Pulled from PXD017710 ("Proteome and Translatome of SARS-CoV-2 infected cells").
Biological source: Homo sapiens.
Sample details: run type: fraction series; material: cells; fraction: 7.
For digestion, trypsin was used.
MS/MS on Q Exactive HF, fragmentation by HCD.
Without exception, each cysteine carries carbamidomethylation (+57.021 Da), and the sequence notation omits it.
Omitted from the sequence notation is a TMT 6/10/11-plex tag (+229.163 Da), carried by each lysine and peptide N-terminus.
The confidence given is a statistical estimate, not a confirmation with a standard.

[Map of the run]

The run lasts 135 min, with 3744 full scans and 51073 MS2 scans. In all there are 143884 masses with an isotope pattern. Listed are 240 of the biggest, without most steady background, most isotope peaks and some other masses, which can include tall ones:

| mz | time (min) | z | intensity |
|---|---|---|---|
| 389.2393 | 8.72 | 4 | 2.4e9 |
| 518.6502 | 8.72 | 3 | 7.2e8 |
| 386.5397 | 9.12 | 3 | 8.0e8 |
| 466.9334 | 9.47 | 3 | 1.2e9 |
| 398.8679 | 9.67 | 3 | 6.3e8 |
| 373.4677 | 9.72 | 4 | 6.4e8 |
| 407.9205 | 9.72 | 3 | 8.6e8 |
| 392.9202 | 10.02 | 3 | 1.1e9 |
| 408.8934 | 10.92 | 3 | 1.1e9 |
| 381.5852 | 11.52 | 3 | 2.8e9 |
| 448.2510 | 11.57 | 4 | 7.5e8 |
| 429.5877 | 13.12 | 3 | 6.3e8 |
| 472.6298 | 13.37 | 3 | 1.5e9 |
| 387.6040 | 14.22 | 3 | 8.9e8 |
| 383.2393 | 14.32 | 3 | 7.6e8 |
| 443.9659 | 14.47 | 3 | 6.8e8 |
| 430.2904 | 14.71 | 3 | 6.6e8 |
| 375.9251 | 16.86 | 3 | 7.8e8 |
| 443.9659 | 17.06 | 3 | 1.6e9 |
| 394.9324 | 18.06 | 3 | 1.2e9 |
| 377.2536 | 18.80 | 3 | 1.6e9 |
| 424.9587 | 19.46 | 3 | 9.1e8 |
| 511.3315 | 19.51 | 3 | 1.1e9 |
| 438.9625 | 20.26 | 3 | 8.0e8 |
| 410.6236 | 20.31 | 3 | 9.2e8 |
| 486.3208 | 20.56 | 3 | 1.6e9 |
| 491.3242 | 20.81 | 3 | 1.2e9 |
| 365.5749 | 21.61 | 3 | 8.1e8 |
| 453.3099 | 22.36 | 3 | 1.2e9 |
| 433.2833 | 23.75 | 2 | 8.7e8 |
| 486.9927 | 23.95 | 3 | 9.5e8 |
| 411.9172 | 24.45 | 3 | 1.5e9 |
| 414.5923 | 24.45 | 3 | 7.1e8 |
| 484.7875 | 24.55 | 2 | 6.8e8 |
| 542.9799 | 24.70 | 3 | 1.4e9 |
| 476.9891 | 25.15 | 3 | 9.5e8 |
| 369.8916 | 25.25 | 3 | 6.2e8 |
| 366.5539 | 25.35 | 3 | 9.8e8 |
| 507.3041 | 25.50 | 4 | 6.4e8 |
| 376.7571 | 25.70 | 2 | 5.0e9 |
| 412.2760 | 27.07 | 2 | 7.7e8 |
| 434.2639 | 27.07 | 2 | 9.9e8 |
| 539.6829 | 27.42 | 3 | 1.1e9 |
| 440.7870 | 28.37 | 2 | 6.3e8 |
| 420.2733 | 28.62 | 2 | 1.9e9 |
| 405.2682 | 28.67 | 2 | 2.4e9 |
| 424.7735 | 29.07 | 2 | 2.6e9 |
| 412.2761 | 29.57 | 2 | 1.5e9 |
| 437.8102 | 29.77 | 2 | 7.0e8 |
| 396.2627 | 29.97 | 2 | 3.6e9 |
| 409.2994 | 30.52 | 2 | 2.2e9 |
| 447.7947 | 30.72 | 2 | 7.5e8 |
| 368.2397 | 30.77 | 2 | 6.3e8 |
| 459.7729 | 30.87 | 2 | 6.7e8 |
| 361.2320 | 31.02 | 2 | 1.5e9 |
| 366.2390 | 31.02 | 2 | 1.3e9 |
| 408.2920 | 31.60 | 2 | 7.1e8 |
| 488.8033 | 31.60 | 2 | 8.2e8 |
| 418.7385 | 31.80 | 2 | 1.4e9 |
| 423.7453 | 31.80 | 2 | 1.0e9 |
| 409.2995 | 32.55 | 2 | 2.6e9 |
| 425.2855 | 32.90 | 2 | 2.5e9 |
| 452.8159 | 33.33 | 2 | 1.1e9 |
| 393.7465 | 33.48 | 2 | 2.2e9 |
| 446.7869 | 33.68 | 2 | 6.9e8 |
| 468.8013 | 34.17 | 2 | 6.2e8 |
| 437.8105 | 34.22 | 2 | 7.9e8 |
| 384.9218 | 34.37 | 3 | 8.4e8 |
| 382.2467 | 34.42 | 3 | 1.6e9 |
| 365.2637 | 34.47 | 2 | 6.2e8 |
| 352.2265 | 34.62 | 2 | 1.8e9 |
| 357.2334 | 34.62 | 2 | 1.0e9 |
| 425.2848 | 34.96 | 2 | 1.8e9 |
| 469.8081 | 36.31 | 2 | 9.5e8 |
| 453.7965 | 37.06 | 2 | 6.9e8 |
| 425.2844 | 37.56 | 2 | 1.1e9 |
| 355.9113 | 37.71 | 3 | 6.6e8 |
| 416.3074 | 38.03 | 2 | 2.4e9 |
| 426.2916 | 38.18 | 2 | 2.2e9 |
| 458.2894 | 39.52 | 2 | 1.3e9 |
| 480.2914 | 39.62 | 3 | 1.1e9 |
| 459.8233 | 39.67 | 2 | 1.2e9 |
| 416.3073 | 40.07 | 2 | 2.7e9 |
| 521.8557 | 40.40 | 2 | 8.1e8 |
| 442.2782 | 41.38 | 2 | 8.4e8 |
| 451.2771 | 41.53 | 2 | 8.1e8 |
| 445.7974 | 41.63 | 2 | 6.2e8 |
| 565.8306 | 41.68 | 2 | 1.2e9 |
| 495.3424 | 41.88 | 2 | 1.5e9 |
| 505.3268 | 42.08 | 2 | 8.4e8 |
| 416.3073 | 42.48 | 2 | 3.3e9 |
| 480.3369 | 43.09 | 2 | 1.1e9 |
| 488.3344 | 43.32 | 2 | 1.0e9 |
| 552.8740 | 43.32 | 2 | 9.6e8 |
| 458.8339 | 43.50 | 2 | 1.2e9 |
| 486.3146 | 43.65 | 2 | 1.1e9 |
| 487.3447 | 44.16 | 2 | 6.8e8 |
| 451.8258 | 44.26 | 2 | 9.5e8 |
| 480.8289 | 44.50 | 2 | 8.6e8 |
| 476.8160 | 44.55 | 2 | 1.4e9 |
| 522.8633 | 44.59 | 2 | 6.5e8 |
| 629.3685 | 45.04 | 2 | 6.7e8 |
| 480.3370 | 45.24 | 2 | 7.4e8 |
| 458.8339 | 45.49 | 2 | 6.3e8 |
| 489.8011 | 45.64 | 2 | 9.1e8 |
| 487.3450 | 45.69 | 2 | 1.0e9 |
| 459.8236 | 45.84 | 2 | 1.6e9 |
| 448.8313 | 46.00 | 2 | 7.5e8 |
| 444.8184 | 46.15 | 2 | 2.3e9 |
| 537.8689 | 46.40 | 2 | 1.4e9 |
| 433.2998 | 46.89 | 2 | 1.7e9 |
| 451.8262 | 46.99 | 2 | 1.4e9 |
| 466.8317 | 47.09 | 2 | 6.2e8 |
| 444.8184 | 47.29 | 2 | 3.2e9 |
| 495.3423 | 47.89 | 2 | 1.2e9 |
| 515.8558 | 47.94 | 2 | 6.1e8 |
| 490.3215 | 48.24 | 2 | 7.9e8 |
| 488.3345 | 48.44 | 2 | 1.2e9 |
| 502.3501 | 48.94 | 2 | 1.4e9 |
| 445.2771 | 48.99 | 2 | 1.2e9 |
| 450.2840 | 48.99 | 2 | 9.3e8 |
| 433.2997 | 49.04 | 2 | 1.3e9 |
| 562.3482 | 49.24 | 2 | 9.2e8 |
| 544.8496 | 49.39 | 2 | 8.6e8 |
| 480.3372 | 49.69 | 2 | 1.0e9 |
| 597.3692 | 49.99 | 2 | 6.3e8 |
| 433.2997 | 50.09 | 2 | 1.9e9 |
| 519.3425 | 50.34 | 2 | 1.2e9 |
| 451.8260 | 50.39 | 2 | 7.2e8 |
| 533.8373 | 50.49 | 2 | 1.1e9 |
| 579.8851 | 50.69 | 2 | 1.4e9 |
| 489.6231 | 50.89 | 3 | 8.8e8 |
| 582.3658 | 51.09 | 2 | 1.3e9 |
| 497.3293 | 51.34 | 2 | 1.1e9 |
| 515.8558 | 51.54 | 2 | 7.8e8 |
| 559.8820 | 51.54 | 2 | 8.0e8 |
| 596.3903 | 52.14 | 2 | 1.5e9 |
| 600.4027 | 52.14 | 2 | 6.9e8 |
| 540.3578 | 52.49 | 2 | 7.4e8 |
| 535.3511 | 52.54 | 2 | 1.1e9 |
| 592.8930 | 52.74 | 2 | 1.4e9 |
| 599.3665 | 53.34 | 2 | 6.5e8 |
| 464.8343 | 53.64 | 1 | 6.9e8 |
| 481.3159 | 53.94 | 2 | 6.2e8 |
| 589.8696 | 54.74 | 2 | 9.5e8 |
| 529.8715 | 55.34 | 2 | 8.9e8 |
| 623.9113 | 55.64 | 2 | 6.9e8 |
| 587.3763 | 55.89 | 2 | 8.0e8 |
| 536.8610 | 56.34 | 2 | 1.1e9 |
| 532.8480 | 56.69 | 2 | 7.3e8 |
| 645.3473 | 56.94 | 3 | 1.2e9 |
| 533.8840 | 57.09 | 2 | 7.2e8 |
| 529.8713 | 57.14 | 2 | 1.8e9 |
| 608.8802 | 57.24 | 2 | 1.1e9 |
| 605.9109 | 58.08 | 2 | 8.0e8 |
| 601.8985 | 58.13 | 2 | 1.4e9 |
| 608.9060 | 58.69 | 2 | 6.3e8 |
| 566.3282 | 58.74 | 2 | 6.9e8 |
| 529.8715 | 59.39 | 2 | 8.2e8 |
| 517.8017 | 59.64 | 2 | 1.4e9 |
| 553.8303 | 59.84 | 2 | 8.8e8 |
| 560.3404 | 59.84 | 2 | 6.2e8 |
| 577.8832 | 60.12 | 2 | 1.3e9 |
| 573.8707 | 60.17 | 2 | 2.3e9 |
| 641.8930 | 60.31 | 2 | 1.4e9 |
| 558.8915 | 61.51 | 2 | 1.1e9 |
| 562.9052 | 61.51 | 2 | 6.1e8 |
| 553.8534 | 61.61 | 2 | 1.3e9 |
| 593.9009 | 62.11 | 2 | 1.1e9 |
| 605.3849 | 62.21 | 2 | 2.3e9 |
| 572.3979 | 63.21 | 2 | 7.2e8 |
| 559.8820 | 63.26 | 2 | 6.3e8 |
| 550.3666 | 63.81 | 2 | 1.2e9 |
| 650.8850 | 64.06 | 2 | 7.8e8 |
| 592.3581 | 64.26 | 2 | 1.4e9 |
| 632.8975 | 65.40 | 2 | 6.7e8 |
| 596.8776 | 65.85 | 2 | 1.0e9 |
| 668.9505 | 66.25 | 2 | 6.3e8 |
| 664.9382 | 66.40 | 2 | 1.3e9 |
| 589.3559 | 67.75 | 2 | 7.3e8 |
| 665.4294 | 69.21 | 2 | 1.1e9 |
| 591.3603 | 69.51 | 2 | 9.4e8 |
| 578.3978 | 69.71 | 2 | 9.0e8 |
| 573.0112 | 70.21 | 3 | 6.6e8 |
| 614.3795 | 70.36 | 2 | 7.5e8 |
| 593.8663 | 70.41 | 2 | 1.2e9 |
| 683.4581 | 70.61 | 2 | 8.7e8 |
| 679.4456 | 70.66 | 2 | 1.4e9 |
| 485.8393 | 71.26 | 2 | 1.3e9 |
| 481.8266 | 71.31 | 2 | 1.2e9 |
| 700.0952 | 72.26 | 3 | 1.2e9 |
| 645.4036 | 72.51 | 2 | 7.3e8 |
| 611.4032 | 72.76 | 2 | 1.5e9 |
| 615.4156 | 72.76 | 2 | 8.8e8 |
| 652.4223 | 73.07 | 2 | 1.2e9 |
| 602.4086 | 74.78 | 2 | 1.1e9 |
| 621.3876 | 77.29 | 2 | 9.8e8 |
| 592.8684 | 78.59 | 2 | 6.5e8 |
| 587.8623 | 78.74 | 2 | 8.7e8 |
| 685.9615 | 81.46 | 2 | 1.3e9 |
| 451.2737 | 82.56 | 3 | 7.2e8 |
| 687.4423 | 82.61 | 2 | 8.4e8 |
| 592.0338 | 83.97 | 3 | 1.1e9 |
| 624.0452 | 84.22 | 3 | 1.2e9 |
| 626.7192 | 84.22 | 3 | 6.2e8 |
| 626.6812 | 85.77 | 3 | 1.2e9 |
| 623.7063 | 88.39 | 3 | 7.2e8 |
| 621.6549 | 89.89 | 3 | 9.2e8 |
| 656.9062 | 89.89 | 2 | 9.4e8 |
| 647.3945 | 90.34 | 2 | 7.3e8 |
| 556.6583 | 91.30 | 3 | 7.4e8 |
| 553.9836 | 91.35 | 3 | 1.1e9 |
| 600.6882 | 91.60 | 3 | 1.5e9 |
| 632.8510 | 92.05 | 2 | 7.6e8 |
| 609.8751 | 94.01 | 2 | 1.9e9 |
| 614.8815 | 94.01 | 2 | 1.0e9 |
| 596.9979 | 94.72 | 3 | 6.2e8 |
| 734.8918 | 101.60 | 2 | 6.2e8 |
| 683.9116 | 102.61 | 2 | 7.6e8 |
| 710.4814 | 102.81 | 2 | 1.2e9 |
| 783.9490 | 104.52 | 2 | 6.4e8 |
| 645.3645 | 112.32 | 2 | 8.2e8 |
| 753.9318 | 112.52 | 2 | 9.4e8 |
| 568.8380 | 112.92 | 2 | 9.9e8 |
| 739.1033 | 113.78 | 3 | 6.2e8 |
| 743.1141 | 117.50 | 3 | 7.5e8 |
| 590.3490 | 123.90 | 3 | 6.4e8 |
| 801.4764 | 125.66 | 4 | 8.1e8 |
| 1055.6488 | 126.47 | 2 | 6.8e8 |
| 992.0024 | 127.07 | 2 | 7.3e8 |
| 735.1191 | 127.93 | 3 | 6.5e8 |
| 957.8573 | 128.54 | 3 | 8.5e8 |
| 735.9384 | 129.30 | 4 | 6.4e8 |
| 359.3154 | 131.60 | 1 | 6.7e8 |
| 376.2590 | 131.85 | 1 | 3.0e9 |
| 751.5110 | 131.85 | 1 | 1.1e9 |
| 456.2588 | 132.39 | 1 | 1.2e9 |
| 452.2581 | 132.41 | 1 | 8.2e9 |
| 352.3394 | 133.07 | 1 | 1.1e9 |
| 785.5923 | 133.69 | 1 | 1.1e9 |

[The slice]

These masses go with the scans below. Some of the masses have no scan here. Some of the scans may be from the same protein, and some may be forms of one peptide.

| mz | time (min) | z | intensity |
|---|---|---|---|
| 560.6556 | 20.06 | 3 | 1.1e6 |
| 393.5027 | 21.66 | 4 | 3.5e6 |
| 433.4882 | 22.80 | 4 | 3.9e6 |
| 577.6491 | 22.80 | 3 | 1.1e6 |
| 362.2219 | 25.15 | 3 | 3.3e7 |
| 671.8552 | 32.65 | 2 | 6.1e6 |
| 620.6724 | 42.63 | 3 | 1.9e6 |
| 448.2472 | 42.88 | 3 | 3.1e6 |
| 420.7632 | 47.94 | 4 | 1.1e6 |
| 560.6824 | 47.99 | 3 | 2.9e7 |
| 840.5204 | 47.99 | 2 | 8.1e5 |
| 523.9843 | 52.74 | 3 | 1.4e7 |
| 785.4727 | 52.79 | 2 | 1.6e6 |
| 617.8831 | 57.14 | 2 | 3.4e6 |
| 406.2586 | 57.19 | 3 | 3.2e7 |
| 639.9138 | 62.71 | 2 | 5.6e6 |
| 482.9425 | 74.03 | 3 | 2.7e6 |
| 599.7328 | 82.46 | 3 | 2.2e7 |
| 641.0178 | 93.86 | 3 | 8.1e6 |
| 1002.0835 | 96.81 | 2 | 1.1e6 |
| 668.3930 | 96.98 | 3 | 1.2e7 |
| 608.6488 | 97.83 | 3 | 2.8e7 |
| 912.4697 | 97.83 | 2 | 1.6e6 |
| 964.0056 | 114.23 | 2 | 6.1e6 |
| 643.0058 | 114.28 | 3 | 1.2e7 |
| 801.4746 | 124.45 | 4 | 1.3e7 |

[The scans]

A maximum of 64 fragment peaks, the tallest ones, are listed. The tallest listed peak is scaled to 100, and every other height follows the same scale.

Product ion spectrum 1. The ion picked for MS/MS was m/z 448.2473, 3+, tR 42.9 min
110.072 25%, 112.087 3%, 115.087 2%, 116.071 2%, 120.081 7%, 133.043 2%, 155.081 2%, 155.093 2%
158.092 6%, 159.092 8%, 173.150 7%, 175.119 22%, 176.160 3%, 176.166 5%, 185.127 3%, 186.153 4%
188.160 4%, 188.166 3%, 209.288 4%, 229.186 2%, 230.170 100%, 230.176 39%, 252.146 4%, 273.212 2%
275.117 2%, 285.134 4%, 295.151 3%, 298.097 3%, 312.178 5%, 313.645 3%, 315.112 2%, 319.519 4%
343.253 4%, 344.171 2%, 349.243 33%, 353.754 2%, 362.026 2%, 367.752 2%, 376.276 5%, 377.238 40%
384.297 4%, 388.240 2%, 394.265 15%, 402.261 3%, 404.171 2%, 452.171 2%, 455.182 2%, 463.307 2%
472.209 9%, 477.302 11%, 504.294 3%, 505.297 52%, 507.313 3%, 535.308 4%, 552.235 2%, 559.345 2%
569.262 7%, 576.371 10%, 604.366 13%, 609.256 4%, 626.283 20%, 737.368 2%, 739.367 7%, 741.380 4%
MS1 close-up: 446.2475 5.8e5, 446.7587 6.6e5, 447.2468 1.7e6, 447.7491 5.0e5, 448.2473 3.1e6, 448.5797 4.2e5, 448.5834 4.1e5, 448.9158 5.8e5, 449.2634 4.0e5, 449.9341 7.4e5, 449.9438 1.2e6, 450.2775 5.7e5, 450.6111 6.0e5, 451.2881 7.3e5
Peak labels: imm. H = 110.072, imm. R-NH3 = 112.087, imm. F = 120.081, imm. C(cam) = 133.043, internal-GP = 155.081, y1-NH3 = 158.092, y1 = 175.119, cleaved tag = 230.170, y4++ = 285.134, y2-NH3 = 295.151, internal-CH = 298.097, y2 = 312.178, y5++ = 313.645, internal-GPC = 315.112, a1 = 349.243, b1 = 377.238, internal-GPCH = 452.171, y3-NH3 = 455.182, y3 = 472.209, a2 = 477.302, b2 = 505.297, y4-NH3 = 552.235, y4 = 569.262, a3 = 576.371, b3 = 604.366, y5-NH3 = 609.256, y5 = 626.283, y6 = 739.367
Candidates:
1. FQVLGPCHR	99%
From: Molybdenum cofactor sulfurase (MOCOS, Q96EN8)

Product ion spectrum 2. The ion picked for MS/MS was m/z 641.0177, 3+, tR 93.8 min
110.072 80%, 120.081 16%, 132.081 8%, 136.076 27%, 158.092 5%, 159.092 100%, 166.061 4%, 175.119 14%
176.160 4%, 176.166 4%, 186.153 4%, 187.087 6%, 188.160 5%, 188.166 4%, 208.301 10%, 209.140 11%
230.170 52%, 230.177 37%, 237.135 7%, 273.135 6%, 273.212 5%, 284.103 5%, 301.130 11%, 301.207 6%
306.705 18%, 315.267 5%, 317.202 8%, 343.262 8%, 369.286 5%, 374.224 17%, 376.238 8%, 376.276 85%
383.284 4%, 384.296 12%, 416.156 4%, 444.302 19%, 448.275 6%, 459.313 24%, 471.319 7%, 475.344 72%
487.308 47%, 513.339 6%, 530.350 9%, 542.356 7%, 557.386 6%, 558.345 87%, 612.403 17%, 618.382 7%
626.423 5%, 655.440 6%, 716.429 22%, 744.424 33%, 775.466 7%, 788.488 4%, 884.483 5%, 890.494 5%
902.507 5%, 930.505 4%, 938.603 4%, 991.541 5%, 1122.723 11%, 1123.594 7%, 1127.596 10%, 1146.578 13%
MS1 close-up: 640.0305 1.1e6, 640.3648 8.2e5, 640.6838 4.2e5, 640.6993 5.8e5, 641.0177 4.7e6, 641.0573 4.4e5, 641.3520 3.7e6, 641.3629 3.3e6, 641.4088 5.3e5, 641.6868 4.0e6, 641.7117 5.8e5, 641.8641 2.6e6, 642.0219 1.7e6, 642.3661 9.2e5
Peak labels: imm. H = 110.072, imm. Y = 136.076, imm. W = 159.092, internal-HV-CO = 209.140, cleaved tag = 230.170, internal-HV = 237.135, internal-YH-CO = 273.135, internal-YH = 301.130, y3++ = 306.705, b1 = 317.202, b2 = 374.224, y1 = 376.276, internal-DYH = 416.156, a3 = 459.313, y2 = 475.344, b3 = 487.308, a4 = 530.350, b4 = 558.345, y3 = 612.403, a5 = 716.429, b5 = 744.424, y4 = 775.466, y5 = 890.494, a6 = 902.507, b6 = 930.505, y6 = 991.541, b8 = 1146.578
Candidates:
1. SGIAWWTDYHVK	99%
From: Cell cycle control protein 50B (TMEM30B, Q3MIR4)

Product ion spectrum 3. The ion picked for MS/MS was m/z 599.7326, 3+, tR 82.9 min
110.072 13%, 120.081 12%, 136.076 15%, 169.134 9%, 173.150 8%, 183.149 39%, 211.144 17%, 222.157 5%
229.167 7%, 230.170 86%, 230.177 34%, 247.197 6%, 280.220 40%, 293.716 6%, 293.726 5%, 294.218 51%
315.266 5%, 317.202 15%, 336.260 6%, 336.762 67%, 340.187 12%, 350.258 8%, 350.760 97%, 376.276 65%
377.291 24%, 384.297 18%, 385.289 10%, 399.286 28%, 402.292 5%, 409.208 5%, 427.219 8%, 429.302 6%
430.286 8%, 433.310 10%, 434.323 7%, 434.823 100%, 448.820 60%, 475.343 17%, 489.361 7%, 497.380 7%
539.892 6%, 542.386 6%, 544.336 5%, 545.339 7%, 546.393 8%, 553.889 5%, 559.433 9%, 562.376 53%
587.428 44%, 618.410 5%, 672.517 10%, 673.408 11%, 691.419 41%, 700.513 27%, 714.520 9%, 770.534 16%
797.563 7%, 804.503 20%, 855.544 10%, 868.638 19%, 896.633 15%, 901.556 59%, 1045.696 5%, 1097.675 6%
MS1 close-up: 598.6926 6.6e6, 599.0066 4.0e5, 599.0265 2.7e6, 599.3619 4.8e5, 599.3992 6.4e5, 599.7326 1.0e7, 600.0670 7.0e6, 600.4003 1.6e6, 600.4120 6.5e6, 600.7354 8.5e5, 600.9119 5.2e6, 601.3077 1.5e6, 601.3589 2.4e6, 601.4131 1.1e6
Peak labels: internal-LP-CO = 183.149, internal-LP = 211.144, cleaved tag = 230.170, b1++ = 294.218, internal-PLE = 340.187, b2++ = 350.760, y1 = 376.276, b3++ = 399.286, internal-PLES = 427.219, b4++ = 448.820, y2 = 475.343, b6++ = 553.889, a1 = 559.433, y3 = 562.376, b1 = 587.428, b7++ = 618.410, a2 = 672.517, y4-H2O = 673.408, y4 = 691.419, b2 = 700.513, b3 = 797.563, y5 = 804.503, a4 = 868.638, b4 = 896.633, y6 = 901.556, y8 = 1097.675
Candidates:
1. KLPVPLESVK	99%
From: E3 SUMO-protein ligase RanBP2 (RANBP2, P49792) (or a close relative)

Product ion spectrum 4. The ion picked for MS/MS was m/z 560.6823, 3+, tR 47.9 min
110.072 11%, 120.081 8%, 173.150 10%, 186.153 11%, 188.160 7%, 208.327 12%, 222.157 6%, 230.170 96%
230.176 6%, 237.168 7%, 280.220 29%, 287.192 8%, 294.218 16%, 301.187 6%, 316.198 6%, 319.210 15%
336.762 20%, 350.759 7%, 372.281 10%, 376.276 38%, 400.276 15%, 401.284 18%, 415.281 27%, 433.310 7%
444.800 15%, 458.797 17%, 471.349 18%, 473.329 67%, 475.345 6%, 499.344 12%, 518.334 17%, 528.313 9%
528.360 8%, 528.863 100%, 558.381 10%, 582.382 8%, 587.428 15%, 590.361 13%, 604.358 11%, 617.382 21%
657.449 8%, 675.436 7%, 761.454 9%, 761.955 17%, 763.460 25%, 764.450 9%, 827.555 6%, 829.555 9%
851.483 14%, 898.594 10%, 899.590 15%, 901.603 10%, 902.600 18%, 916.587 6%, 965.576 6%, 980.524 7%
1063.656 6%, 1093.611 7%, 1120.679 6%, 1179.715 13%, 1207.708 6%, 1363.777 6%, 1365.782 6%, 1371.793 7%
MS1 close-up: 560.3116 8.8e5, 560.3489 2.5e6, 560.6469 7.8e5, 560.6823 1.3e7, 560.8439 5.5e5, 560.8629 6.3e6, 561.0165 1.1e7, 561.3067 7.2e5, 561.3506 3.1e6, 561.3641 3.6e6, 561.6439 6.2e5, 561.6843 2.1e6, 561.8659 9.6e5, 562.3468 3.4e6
Peak labels: imm. F = 120.081, cleaved tag = 230.170, y2++ = 237.168, b1++ = 294.218, b2++ = 350.759, y1 = 376.276, b3++ = 415.281, b4++ = 458.797, y2 = 473.329, b1 = 587.428, b7++ = 604.358, y4 = 617.382, y5 = 764.450, b3 = 829.555, y6 = 851.483, b4 = 916.587, y7 = 980.524, b5 = 1063.656, y8 = 1093.611, b6 = 1120.679, a7 = 1179.715, b7 = 1207.708
Candidates:
1. KIESFGSPK	99%
From: E3 SUMO-protein ligase RanBP2 (RANBP2, P49792)

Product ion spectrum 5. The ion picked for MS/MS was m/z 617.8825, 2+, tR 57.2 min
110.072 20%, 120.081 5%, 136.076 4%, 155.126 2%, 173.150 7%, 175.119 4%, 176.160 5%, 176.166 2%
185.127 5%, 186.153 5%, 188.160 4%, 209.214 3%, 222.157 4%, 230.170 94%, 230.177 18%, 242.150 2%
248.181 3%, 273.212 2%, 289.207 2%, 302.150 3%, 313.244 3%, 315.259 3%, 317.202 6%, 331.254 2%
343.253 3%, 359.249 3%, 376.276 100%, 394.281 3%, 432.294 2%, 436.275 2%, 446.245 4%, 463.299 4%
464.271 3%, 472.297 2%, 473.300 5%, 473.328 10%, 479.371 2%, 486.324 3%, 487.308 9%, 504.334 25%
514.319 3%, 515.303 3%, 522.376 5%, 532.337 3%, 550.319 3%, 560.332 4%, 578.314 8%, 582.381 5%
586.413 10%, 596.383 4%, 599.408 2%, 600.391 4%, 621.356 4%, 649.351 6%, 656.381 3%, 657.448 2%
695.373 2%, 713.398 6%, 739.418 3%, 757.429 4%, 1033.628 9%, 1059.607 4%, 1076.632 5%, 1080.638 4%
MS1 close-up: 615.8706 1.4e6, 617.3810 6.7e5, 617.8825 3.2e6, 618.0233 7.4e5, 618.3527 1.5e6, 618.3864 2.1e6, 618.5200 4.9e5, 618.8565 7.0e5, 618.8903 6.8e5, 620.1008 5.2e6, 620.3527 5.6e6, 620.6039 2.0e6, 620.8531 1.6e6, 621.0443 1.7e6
Peak labels: imm. F = 120.081, cleaved tag = 230.170, a1 = 289.207, b1 = 317.202, y1-NH3 = 359.249, y1 = 376.276, a2 = 436.275, b2 = 464.271, a3 = 550.319, b3 = 578.314, y3 = 586.413, a4 = 621.356, b4 = 649.351, y4 = 657.448
Candidates:
1. SFNAPLK	90%
From: E3 SUMO-protein ligase RanBP2 (RANBP2, P49792) (or a close relative)

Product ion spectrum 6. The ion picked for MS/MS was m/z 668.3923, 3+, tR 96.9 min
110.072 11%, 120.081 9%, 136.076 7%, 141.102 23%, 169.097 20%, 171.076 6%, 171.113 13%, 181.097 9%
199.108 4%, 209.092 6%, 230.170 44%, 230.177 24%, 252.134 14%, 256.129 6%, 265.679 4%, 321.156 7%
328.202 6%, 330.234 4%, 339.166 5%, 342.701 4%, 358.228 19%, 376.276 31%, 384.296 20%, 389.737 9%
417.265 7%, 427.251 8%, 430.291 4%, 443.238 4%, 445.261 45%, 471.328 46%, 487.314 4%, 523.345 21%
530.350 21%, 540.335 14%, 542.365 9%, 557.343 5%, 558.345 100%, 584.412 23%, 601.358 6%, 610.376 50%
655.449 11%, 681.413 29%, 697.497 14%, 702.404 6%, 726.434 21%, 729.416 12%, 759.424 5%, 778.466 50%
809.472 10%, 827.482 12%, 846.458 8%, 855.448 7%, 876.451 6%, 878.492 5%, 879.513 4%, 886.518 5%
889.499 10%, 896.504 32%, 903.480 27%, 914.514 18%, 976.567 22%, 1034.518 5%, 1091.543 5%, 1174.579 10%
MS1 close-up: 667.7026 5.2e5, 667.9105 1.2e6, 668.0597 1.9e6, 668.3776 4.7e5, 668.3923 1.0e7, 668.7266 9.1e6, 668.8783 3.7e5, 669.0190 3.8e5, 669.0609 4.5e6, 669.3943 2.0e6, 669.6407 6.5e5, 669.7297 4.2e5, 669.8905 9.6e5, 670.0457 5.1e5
Peak labels: imm. F = 120.081, internal-PA-CO = 141.102, internal-PA = 169.097, internal-PT-CO = 171.113, internal-PT-H2O = 181.097, internal-PT = 199.108, cleaved tag = 230.170, internal-PAS = 256.129, a1 = 330.234, b1 = 358.228, y1 = 376.276, y5++ = 389.737, a2 = 417.265, b2-H2O = 427.251, b2 = 445.261, y2 = 523.345, a3 = 530.350, b3-H2O = 540.335, b3 = 558.345, y3 = 610.376, y4 = 681.413, b5 = 726.434, y5 = 778.466, b6-H2O = 809.472, b6 = 827.482, y6 = 879.513, a7 = 886.518, b7-H2O = 896.504, b7 = 914.514, y7 = 976.567
Candidates:
1. QSLPATSIPTPASFK	99%
From: E3 SUMO-protein ligase RanBP2 (RANBP2, P49792)

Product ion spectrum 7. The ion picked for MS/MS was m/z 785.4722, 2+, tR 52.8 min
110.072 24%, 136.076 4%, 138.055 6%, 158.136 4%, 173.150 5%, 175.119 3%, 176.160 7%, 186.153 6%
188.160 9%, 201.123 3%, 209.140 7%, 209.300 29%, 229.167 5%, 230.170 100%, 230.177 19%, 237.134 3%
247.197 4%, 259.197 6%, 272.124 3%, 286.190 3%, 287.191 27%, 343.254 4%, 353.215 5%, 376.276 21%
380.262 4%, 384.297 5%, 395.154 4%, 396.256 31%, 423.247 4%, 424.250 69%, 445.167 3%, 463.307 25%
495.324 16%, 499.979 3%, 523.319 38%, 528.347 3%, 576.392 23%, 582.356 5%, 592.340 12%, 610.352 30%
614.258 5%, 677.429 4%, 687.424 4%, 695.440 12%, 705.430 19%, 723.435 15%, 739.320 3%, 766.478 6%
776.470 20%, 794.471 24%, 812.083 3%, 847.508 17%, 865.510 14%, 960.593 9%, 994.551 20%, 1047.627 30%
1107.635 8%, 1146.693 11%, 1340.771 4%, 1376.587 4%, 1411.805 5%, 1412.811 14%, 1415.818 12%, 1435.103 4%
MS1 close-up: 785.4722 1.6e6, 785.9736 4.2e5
Peak labels: imm. H = 110.072, internal-SL = 201.123, internal-HV-CO = 209.140, cleaved tag = 230.170, internal-HV = 237.134, a1 = 259.197, internal-AAE = 272.124, b1 = 287.191, b5-H2O++ = 353.215, y1 = 376.276, a2 = 396.256, b2 = 424.250, y2 = 463.307, a3 = 495.324, b3 = 523.319, y3 = 576.392, a4 = 582.356, b4-H2O = 592.340, b4 = 610.352, y4-H2O = 687.424, a5 = 695.440, y4 = 705.430, b5 = 723.435, a6 = 766.478, y5 = 776.470, b6 = 794.471, y6 = 847.508, b7 = 865.510, y7 = 960.593, b8 = 994.551, y8 = 1047.627, b9 = 1107.635, y9 = 1146.693
Candidates:
1. GHVSLAAELSK	99%
From: E3 SUMO-protein ligase RanBP2 (RANBP2, P49792)

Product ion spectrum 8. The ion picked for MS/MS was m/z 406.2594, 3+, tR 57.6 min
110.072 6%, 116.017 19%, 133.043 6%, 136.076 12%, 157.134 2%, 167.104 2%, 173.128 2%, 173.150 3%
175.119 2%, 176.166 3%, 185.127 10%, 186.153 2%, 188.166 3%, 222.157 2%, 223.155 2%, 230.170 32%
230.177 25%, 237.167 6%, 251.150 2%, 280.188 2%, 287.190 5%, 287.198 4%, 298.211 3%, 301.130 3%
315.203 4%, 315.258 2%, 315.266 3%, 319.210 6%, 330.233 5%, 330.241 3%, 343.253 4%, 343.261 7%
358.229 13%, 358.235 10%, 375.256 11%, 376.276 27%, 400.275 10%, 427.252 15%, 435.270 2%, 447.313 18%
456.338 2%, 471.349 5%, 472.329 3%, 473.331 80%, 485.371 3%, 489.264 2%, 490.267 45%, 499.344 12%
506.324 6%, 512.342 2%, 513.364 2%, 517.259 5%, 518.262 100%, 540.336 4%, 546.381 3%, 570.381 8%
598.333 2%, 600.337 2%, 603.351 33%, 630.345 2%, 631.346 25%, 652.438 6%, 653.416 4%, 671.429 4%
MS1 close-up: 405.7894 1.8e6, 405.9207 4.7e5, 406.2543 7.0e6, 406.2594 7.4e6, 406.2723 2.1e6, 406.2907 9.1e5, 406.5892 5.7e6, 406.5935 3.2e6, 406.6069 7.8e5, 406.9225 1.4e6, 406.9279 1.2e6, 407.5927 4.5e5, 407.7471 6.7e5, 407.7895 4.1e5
Peak labels: none
Candidates: no peptide assigned

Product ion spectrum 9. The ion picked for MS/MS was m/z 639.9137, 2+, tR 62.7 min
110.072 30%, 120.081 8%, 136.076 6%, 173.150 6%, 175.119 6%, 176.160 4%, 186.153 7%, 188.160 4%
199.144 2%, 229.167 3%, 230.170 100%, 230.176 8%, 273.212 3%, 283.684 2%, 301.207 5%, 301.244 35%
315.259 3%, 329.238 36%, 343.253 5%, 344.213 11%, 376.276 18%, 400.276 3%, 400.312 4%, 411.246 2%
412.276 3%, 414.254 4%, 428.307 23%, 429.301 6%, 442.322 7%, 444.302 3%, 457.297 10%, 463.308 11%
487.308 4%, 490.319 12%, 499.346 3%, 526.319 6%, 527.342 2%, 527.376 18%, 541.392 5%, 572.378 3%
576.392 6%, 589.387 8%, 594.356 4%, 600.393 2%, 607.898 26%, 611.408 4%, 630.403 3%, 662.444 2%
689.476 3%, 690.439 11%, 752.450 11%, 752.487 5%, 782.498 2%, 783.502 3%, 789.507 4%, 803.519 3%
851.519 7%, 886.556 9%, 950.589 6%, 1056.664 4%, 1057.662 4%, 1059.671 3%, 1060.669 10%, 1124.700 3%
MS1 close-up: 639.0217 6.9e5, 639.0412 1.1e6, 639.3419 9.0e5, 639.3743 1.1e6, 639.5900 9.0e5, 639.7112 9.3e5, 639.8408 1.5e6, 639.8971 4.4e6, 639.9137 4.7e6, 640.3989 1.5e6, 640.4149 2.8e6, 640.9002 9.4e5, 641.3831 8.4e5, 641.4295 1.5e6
Peak labels: imm. Y = 136.076, cleaved tag = 230.170, a1 = 301.244, b1 = 329.238, y1 = 376.276, a2 = 400.312, b2 = 428.307, y2 = 490.319, b3 = 527.376, y3 = 589.387, a4 = 662.444, b4 = 690.439, y4 = 752.450, b5 = 789.507, y5 = 851.519, y6 = 950.589
Candidates:
1. VVVYVNK	99%
From: Elongation factor Tu, mitochondrial (TUFM, P49411)

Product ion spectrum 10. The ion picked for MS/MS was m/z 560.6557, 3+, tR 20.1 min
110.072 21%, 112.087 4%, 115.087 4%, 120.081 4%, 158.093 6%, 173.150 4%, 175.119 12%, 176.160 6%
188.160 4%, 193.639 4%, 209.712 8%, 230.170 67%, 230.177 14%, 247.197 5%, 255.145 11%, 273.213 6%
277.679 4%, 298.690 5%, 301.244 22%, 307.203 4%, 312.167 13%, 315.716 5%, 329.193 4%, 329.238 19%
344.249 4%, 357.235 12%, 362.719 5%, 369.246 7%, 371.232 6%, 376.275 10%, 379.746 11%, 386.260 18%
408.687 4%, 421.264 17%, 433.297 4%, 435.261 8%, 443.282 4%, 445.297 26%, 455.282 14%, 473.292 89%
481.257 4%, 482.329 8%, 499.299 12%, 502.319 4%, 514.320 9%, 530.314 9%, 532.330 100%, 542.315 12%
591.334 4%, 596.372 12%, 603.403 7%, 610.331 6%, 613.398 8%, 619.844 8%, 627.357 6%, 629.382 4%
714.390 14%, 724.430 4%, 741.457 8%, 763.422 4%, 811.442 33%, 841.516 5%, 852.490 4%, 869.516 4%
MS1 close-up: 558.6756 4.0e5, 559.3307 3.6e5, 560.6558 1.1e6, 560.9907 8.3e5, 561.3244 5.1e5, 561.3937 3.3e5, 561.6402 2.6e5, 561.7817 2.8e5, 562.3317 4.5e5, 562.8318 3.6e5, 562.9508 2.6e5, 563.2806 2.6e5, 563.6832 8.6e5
Peak labels: imm. R-NH3 = 112.087, y1-NH3 = 158.093, y1 = 175.119, b1++ = 193.639, cleaved tag = 230.170, y2-NH3 = 255.145, b3-NH3++ = 298.690, b3++ = 307.203, y3-NH3 = 312.167, y3 = 329.193, b4-NH3++ = 362.719, b4++ = 371.232, b5++ = 435.261, b2-NH3 = 482.329, y5 = 499.299, b8++ = 591.334, b3-NH3 = 596.372, y6-NH3 = 610.331, b3 = 613.398, b9++ = 619.844, y6 = 627.357, y7 = 714.390, b4-NH3 = 724.430, b4 = 741.457, y8 = 811.442, a5 = 841.516, b5-NH3 = 852.490, b5 = 869.516
Candidates:
1. RLNQQPSQGLGPR	99%
From: Guanine nucleotide-binding protein-like 1 (GNL1, P36915)

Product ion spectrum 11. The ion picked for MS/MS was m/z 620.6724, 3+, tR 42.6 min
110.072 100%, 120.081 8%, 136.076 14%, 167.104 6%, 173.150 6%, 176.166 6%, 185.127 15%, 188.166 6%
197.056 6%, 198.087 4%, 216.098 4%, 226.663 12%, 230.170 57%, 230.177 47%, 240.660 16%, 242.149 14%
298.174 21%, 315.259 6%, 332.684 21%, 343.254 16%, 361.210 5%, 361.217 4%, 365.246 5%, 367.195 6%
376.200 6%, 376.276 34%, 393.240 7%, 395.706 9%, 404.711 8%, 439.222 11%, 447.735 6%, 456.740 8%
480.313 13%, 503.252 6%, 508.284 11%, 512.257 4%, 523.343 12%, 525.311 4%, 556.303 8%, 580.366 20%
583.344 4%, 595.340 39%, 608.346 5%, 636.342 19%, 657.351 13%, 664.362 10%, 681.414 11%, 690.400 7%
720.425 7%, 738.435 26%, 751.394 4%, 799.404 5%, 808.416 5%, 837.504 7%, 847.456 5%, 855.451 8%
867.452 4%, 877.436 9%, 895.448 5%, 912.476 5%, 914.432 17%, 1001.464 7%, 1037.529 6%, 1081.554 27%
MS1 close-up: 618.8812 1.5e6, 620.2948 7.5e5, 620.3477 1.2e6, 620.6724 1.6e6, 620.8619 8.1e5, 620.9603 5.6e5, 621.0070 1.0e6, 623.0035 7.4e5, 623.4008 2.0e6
Peak labels: imm. H = 110.072, imm. F = 120.081, internal-SQ-H2O = 198.087, internal-SQ = 216.098, cleaved tag = 230.170, b2++ = 240.660, b3++ = 298.174, a1 = 315.259, b4++ = 332.684, b1 = 343.254, y5-NH3++ = 361.210, b5-H2O++ = 367.195, b5++ = 376.200, y1 = 376.276, b6-H2O++ = 395.706, b6++ = 404.711, b7-H2O++ = 439.222, b2 = 480.313, b8-H2O++ = 503.252, b8++ = 512.257, y2 = 523.343, y3 = 580.366, b3 = 595.340, b4 = 664.362, y4 = 681.414, y5-H2O = 720.425, y5 = 738.435, b5 = 751.394, b6 = 808.416, y6 = 837.504, a7 = 867.452, b7-H2O = 877.436, b7 = 895.448
Candidates:
1. LHDS[Dehydrated]SGSQVGTGFK	80%
2. LHDSS[Dehydrated]GSQVGTGFK	5%
From: E3 SUMO-protein ligase RanBP2 (RANBP2, P49792)

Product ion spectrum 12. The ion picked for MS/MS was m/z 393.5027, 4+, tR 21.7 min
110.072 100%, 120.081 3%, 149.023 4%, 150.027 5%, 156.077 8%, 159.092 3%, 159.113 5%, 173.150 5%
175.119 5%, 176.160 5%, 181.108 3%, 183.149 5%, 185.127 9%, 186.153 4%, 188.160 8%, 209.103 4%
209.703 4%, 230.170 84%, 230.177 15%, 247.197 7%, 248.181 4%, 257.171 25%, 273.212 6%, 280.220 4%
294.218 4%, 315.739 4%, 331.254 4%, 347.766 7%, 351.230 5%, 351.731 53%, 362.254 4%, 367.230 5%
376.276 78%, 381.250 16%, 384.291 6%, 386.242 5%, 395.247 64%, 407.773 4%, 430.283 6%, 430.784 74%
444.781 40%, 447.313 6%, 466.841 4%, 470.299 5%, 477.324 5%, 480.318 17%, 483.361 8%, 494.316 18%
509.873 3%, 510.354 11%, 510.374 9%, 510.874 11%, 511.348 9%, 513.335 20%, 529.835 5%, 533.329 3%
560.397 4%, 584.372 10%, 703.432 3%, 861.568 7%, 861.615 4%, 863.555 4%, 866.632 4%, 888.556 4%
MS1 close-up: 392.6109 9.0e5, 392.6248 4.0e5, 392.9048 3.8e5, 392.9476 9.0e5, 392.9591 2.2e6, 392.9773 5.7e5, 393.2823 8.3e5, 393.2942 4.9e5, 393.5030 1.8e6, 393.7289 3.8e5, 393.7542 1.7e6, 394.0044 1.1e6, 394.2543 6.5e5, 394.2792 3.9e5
Peak labels: imm. H = 110.072, internal-AH-CO = 181.108, internal-AH = 209.103, cleaved tag = 230.170, y2++ = 257.171, b1++ = 294.218, b2++ = 351.731, y1 = 376.276, b3-H2O++ = 386.242, b3++ = 395.247, b4++ = 444.781, b5++ = 494.316, y2 = 513.335, b6++ = 529.835, y3 = 584.372, b4 = 888.556
Candidates:
1. KDSVVAHK	99%
From: E3 ubiquitin-protein ligase ZFP91 (ZFP91, Q96JP5)

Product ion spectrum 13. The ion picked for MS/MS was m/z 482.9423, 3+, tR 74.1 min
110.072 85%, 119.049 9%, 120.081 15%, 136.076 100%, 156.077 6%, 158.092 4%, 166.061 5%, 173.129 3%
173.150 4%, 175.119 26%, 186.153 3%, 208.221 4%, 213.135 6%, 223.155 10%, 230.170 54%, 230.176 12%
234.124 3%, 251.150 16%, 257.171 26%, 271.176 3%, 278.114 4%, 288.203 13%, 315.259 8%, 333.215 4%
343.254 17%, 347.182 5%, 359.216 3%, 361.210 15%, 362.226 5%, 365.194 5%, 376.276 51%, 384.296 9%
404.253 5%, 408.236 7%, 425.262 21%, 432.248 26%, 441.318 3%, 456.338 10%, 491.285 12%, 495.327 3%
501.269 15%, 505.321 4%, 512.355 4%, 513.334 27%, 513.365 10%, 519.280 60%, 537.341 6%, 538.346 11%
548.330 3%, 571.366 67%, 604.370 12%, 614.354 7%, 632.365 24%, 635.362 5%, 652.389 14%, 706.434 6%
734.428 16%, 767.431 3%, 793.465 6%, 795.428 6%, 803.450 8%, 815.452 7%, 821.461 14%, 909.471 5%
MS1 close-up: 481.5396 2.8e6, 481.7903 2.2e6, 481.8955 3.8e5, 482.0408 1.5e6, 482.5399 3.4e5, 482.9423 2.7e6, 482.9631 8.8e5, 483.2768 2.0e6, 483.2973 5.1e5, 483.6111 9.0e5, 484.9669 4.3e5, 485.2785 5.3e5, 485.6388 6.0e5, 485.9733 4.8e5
Peak labels: imm. H = 110.072, imm. Y = 136.076, y1-NH3 = 158.092, y1 = 175.119, y3++ = 213.135, internal-IH-CO = 223.155, cleaved tag = 230.170, internal-IH = 251.150, y2-NH3 = 271.176, internal-YN = 278.114, y2 = 288.203, a1 = 333.215, b1 = 361.210, internal-NIH = 365.194, a2 = 404.253, y3 = 425.262, b2 = 432.248, a3 = 491.285, b3-H2O = 501.269, b3 = 519.280, y4 = 538.346, a4 = 604.370, b4-H2O = 614.354, b4 = 632.365, y5-NH3 = 635.362, y5 = 652.389, a5 = 767.431, b5 = 795.428, y6 = 815.452, b6 = 909.471
Candidates:
1. MASLYNIHLR	99%
From: Molybdenum cofactor sulfurase (MOCOS, Q96EN8)

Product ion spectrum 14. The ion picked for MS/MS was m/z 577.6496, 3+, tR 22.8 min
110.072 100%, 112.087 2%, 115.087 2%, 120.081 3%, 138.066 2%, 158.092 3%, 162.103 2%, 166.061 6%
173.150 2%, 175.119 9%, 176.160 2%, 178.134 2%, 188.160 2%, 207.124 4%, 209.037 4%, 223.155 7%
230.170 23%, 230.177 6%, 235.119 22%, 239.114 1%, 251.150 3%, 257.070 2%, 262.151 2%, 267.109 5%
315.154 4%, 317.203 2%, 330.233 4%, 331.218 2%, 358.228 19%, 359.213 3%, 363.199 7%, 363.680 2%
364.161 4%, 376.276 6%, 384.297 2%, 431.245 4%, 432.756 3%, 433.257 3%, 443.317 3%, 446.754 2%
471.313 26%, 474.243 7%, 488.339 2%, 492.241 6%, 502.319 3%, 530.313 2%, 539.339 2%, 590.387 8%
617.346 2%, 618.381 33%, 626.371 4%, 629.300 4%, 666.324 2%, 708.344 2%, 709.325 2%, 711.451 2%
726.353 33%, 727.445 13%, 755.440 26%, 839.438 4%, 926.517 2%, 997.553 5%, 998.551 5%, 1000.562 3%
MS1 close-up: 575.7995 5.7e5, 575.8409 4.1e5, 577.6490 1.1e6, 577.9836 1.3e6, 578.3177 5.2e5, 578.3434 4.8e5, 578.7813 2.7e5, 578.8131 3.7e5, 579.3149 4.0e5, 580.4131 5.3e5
Peak labels: imm. H = 110.072, imm. R-NH3 = 112.087, imm. F = 120.081, y1-NH3 = 158.092, y1 = 175.119, internal-PH-CO = 207.124, internal-HL-CO = 223.155, cleaved tag = 230.170, internal-PH = 235.119, internal-HE-CO = 239.114, internal-HL = 251.150, y2 = 262.151, internal-HE = 267.109, y5++ = 315.154, a1 = 330.233, b1 = 358.228, y3 = 363.199, y6++ = 363.680, internal-PHE = 364.161, a2 = 443.317, b5++ = 446.754, b2 = 471.313, y4 = 492.241, a3 = 590.387, b3 = 618.381, y5 = 629.300, y6-H2O = 708.344, y6-NH3 = 709.325, y6 = 726.353, a4 = 727.445, b4 = 755.440, y7 = 839.438
Candidates:
1. QLFHHLPHETSR	99%
From: E3 SUMO-protein ligase RanBP2 (RANBP2, P49792)

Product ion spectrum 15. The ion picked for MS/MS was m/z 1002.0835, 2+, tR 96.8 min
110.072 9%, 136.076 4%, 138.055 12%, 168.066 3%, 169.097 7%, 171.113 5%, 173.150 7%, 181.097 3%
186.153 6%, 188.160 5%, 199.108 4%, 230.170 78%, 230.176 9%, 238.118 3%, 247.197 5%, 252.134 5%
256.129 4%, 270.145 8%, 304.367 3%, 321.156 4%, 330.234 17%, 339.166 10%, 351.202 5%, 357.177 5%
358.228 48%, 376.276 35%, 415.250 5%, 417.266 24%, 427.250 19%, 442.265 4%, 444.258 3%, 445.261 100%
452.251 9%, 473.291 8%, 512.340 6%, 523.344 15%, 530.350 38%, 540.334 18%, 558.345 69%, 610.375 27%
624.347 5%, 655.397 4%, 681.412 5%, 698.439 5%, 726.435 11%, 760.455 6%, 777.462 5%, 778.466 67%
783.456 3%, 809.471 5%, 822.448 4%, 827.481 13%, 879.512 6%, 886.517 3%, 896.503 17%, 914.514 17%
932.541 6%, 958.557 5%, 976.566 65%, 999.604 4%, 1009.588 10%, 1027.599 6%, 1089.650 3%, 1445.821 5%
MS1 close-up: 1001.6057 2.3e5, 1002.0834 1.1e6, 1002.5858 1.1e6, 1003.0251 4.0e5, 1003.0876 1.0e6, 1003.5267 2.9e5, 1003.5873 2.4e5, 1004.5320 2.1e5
Same neutral mass as scan 6, at another charge and at about the same time. Shared peaks include scan 6's b7, y1, y2, y3, y4, y5, y6 and y7.
Peak labels: internal-PA = 169.097, internal-PT-CO = 171.113, internal-PT-H2O = 181.097, internal-PT = 199.108, cleaved tag = 230.170, internal-PAS-H2O = 238.118, internal-PAT-H2O = 252.134, internal-PAS = 256.129, internal-PAT = 270.145, a1 = 330.234, internal-PATS = 357.177, b1 = 358.228, y1 = 376.276, a2 = 417.266, b2-H2O = 427.250, b2 = 445.261, y2 = 523.344, a3 = 530.350, b3-H2O = 540.334, b3 = 558.345, y3 = 610.375, b4 = 655.397, y4 = 681.412, a5 = 698.439, b5 = 726.435, y5-H2O = 760.455, y5 = 778.466, b6-H2O = 809.471, b6 = 827.481, y6 = 879.512, a7 = 886.517, b7-H2O = 896.503, b7 = 914.514, y7-H2O = 958.557, y7 = 976.566, a8 = 999.604, b8-H2O = 1009.588, b8 = 1027.599, y8 = 1089.650, y12 = 1445.821
Candidates:
1. QSLPATSIPTPASFK	99%
From: E3 SUMO-protein ligase RanBP2 (RANBP2, P49792)

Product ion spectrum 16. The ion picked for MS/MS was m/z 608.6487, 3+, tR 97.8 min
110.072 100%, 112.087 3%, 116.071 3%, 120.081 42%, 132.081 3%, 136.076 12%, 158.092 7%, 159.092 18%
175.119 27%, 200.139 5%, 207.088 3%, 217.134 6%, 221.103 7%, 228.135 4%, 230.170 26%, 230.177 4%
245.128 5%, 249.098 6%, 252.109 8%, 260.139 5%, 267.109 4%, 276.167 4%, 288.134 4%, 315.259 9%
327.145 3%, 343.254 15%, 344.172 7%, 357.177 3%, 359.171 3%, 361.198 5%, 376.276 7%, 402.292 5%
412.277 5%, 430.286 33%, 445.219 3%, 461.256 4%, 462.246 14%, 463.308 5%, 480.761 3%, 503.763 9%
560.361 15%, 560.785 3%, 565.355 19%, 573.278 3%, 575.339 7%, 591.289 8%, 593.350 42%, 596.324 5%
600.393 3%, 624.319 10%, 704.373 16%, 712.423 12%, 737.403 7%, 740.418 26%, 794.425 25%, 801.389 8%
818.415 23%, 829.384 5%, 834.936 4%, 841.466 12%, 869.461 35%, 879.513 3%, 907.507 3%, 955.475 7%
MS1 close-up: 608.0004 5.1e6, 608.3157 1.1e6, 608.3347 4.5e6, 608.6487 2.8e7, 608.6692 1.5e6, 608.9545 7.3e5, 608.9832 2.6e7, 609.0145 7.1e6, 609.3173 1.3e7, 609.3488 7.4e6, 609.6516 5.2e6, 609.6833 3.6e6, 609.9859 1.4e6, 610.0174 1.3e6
Peak labels: imm. H = 110.072, imm. R-NH3 = 112.087, imm. F = 120.081, imm. Y = 136.076, y1-NH3 = 158.092, imm. W = 159.092, y1 = 175.119, internal-NL-CO = 200.139, internal-NL = 228.135, cleaved tag = 230.170, internal-EH-H2O = 249.098, internal-HN = 252.109, internal-TW-CO = 260.139, internal-EH = 267.109, internal-TW = 288.134, a1 = 315.259, b1 = 343.254, y2-NH3 = 344.172, internal-NLE = 357.177, y2 = 361.198, a2 = 402.292, b2-H2O = 412.277, b2 = 430.286, y3-NH3 = 445.219, y3 = 462.246, b6++ = 503.763, b7++ = 560.785, a3 = 565.355, y4-H2O = 573.278, b3-H2O = 575.339, y4 = 591.289, b3 = 593.350, y5 = 704.373, a4 = 712.423, b4 = 740.418, y6-NH3 = 801.389, y6 = 818.415, a5 = 841.466, b5 = 869.461, y7 = 955.475
Candidates:
1. LSYFEHNLETWR	99%
From: Guanine nucleotide-binding protein-like 1 (GNL1, P36915)

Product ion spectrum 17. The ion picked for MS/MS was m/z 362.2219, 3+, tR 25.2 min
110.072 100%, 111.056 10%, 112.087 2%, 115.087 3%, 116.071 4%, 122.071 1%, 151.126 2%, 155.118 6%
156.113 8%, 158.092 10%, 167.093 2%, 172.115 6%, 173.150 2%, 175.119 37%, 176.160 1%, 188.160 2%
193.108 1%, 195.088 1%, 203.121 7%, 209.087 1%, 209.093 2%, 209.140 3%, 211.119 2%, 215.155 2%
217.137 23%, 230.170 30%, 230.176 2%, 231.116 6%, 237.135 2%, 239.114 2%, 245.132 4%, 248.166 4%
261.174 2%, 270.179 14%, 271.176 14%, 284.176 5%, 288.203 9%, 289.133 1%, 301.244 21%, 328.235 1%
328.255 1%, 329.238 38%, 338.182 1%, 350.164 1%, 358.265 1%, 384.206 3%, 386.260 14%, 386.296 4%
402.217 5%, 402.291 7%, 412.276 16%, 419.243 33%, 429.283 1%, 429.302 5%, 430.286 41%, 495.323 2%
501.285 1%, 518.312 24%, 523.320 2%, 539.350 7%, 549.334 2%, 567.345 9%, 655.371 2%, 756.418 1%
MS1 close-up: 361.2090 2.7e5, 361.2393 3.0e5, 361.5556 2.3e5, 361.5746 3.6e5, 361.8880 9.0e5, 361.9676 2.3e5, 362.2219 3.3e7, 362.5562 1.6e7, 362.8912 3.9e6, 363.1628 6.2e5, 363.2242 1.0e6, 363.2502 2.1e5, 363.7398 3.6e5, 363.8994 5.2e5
Peak labels: imm. H = 110.072, imm. R-NH3 = 112.087, y1-NH3 = 158.092, y1 = 175.119, internal-VM-CO = 203.121, internal-HV-CO = 209.140, internal-TH-CO = 211.119, internal-MI-CO = 217.137, cleaved tag = 230.170, internal-VM = 231.116, internal-HV = 237.135, internal-TH = 239.114, internal-MI = 245.132, y2-NH3 = 271.176, b3++ = 284.176, y2 = 288.203, a1 = 301.244, b1 = 329.238, internal-THV = 338.182, y3-NH3 = 402.217, a2 = 402.291, b2-H2O = 412.276, y3 = 419.243, b2 = 430.286, y4-NH3 = 501.285, y4 = 518.312, a3 = 539.350, b3-H2O = 549.334, b3 = 567.345, y5 = 655.371, y6 = 756.418
Candidates:
1. VTHVMIR	99%
From: Tyrosine-protein phosphatase non-receptor type 11 (PTPN11, Q06124)

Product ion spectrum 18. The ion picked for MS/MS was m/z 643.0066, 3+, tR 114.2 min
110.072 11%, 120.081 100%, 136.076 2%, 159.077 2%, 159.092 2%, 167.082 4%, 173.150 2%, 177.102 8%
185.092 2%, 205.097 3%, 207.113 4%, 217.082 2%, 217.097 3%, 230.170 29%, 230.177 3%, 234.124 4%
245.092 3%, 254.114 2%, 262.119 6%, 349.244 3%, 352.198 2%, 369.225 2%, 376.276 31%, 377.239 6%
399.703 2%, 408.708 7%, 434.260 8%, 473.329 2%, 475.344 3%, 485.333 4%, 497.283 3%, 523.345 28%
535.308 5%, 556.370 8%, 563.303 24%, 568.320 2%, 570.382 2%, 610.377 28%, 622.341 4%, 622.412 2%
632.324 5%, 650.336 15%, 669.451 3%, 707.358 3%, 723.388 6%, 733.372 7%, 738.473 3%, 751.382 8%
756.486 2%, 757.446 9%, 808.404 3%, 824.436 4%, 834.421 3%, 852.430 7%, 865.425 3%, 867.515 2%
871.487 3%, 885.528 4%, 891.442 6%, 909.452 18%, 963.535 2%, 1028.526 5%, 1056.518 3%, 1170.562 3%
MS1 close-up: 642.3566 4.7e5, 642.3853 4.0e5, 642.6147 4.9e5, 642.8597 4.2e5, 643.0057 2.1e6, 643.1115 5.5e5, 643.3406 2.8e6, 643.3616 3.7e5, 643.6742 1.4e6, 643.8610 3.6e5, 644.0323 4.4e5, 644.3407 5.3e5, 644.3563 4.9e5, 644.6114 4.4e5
Peak labels: imm. F = 120.081, internal-TG = 159.077, internal-GF-CO = 177.102, internal-GF = 205.097, internal-ES = 217.082, cleaved tag = 230.170, internal-FN-CO = 234.124, internal-FN = 262.119, a1 = 349.244, y1 = 376.276, b1 = 377.239, b2 = 434.260, y2 = 523.345, a3 = 535.308, b3 = 563.303, y3 = 610.377, a4 = 622.341, b4-H2O = 632.324, b4 = 650.336, a5 = 723.388, b5-H2O = 733.372, b5 = 751.382, y4 = 757.446, a6 = 824.436, b6-H2O = 834.421, b6 = 852.430, y5 = 871.487, b7-H2O = 891.442, b7 = 909.452, a8 = 1028.526, b8 = 1056.518, b9 = 1170.562
Candidates:
1. FGESTTGFNFSFK	99%
From: E3 SUMO-protein ligase RanBP2 (RANBP2, P49792)

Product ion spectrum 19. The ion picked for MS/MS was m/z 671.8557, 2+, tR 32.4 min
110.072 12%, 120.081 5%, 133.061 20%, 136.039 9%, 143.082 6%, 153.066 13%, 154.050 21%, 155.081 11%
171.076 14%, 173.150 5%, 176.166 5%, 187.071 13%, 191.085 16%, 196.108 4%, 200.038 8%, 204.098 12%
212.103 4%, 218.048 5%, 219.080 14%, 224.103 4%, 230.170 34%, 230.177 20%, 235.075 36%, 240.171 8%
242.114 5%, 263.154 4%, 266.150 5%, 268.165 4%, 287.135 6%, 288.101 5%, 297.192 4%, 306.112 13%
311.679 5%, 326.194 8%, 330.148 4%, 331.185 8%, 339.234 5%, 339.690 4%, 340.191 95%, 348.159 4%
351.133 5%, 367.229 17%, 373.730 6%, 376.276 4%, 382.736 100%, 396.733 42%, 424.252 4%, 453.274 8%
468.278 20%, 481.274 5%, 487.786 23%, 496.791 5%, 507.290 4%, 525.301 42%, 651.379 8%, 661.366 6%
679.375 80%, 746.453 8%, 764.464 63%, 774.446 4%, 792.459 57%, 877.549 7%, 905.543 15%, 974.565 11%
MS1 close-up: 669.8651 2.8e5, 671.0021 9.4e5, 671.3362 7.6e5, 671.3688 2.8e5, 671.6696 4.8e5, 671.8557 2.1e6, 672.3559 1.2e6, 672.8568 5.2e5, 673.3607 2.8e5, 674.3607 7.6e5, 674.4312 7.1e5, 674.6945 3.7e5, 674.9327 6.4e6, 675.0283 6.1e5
Peak labels: imm. H = 110.072, y1 = 133.061, internal-GP = 155.081, y2-NH3 = 187.071, internal-M[Oxidation]A-CO = 191.085, y2 = 204.098, internal-GPG = 212.103, internal-M[Oxidation]A = 219.080, cleaved tag = 230.170, internal-SM[Oxidation] = 235.075, internal-PGI = 268.165, y3-CH4SO = 287.135, internal-SM[Oxidation]A-H2O = 288.101, internal-SM[Oxidation]A = 306.112, internal-LSM[Oxidation]-H2O = 330.148, b5-H2O++ = 331.185, a1 = 339.234, b5++ = 340.191, internal-LSM[Oxidation] = 348.159, y3 = 351.133, b1 = 367.229, b6++ = 396.733, b7++ = 453.274, b2 = 468.278, b8-H2O++ = 487.786, b8++ = 496.791, b3-H2O = 507.290, b3 = 525.301, a5 = 651.379, b5-H2O = 661.366, b5 = 679.375, a6 = 764.464, b6-H2O = 774.446, b6 = 792.459, a7 = 877.549, b7 = 905.543, b8-H2O = 974.565
Candidates:
1. HTGPGILSM[Oxidation]AN	55%
2. HTGPGLLSM[Oxidation]AN	40%
From: E3 SUMO-protein ligase RanBP2 (RANBP2, P49792) (or a close relative)

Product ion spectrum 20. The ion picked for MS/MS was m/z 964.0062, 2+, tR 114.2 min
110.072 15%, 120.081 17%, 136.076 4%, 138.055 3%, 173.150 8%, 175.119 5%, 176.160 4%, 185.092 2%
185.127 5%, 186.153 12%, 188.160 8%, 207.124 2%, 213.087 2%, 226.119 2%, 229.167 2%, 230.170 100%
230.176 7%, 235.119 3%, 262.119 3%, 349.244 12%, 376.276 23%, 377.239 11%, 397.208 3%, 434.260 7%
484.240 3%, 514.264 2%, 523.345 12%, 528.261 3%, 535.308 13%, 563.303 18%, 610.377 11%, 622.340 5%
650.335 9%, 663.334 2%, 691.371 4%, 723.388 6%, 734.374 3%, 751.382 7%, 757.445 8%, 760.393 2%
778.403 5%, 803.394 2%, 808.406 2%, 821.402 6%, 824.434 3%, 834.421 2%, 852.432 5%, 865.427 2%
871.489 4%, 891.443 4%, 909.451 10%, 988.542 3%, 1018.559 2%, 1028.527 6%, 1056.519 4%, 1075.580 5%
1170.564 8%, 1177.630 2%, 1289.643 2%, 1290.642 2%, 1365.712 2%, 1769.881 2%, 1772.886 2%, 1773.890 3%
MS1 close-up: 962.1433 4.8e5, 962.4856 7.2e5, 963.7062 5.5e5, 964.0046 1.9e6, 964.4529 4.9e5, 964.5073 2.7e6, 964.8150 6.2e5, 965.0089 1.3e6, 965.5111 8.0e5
Same neutral mass as scan 18, in a different charge state and at about the same time. Shared peaks include that scan's b7, b8, b9, y1, y2, y3, y4 and y5.
Peak labels: imm. F = 120.081, cleaved tag = 230.170, internal-FN = 262.119, a1 = 349.244, y1 = 376.276, b1 = 377.239, b2 = 434.260, y2 = 523.345, a3 = 535.308, b3 = 563.303, y3 = 610.377, a4 = 622.340, b4 = 650.335, a5 = 723.388, b5 = 751.382, y4 = 757.445, a6 = 824.434, b6-H2O = 834.421, b6 = 852.432, y5 = 871.489, b7-H2O = 891.443, b7 = 909.451, y6 = 1018.559, a8 = 1028.527, b8 = 1056.519, y7 = 1075.580, b9 = 1170.564
Candidates:
1. FGESTTGFNFSFK	99%
From: E3 SUMO-protein ligase RanBP2 (RANBP2, P49792)

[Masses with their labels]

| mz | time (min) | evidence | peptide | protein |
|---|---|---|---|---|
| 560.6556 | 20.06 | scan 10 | RLNQQPSQGLGPR | GNL1 |
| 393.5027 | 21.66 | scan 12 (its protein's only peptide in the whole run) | KDSVVAHK | ZFP91 (rests on one peptide) |
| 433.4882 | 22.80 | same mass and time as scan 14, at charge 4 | QLFHHLPHETSR | RANBP2 |
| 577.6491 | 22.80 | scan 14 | QLFHHLPHETSR | RANBP2 |
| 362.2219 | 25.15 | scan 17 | VTHVMIR | PTPN11 |
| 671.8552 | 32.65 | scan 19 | HTGPGILSM[Oxidation]AN (I or L uncertain) | RANBP2 (or a close relative) |
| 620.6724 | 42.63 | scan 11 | LHDS[Dehydrated]SGSQVGTGFK (site uncertain) | RANBP2 |
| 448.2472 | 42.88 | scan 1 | FQVLGPCHR | MOCOS |
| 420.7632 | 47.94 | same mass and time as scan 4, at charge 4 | KIESFGSPK | RANBP2 |
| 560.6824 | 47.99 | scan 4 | KIESFGSPK | RANBP2 |
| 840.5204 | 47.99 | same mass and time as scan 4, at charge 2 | KIESFGSPK | RANBP2 |
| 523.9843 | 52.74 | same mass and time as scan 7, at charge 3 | GHVSLAAELSK | RANBP2 |
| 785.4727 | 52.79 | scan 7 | GHVSLAAELSK | RANBP2 |
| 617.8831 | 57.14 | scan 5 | SFNAPLK | RANBP2 (or a close relative) |
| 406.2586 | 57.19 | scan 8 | not assigned | - |
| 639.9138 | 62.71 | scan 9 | VVVYVNK | TUFM |
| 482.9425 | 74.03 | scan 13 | MASLYNIHLR | MOCOS |
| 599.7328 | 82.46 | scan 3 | KLPVPLESVK | RANBP2 (or a close relative) |
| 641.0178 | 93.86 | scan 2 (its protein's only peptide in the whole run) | SGIAWWTDYHVK | TMEM30B (rests on one peptide) |
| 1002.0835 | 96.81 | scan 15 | QSLPATSIPTPASFK | RANBP2 |
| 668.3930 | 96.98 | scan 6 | QSLPATSIPTPASFK | RANBP2 |
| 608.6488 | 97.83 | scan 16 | LSYFEHNLETWR | GNL1 |
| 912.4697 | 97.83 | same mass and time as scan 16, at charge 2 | LSYFEHNLETWR | GNL1 |
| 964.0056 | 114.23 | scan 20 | FGESTTGFNFSFK | RANBP2 |
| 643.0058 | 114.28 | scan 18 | FGESTTGFNFSFK | RANBP2 |
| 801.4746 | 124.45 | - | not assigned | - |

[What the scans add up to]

- Scans 1 and 13: 2 peptides of Molybdenum cofactor sulfurase (MOCOS, Q96EN8). These scans cover residues 410-419 and 802-810 of its 888 residues.
- Scans 3, 4, 5, 6, 7, 11, 14, 15, 18, 19 and 20: 9 peptides of E3 SUMO-protein ligase RanBP2 (RANBP2, P49792). These scans cover residues 459-470, 734-743, 1508-1522, 1829-1842, 2260-2272, 2548-2554, 3050-3060, 3152-3162 and 3201-3209 of its 3224 residues. 3 of the peptides could also come from a close relative.
- Scans 10 and 16: 2 peptides of Guanine nucleotide-binding protein-like 1 (GNL1, P36915). These scans cover residues 62-74 and 168-179 of its 607 residues.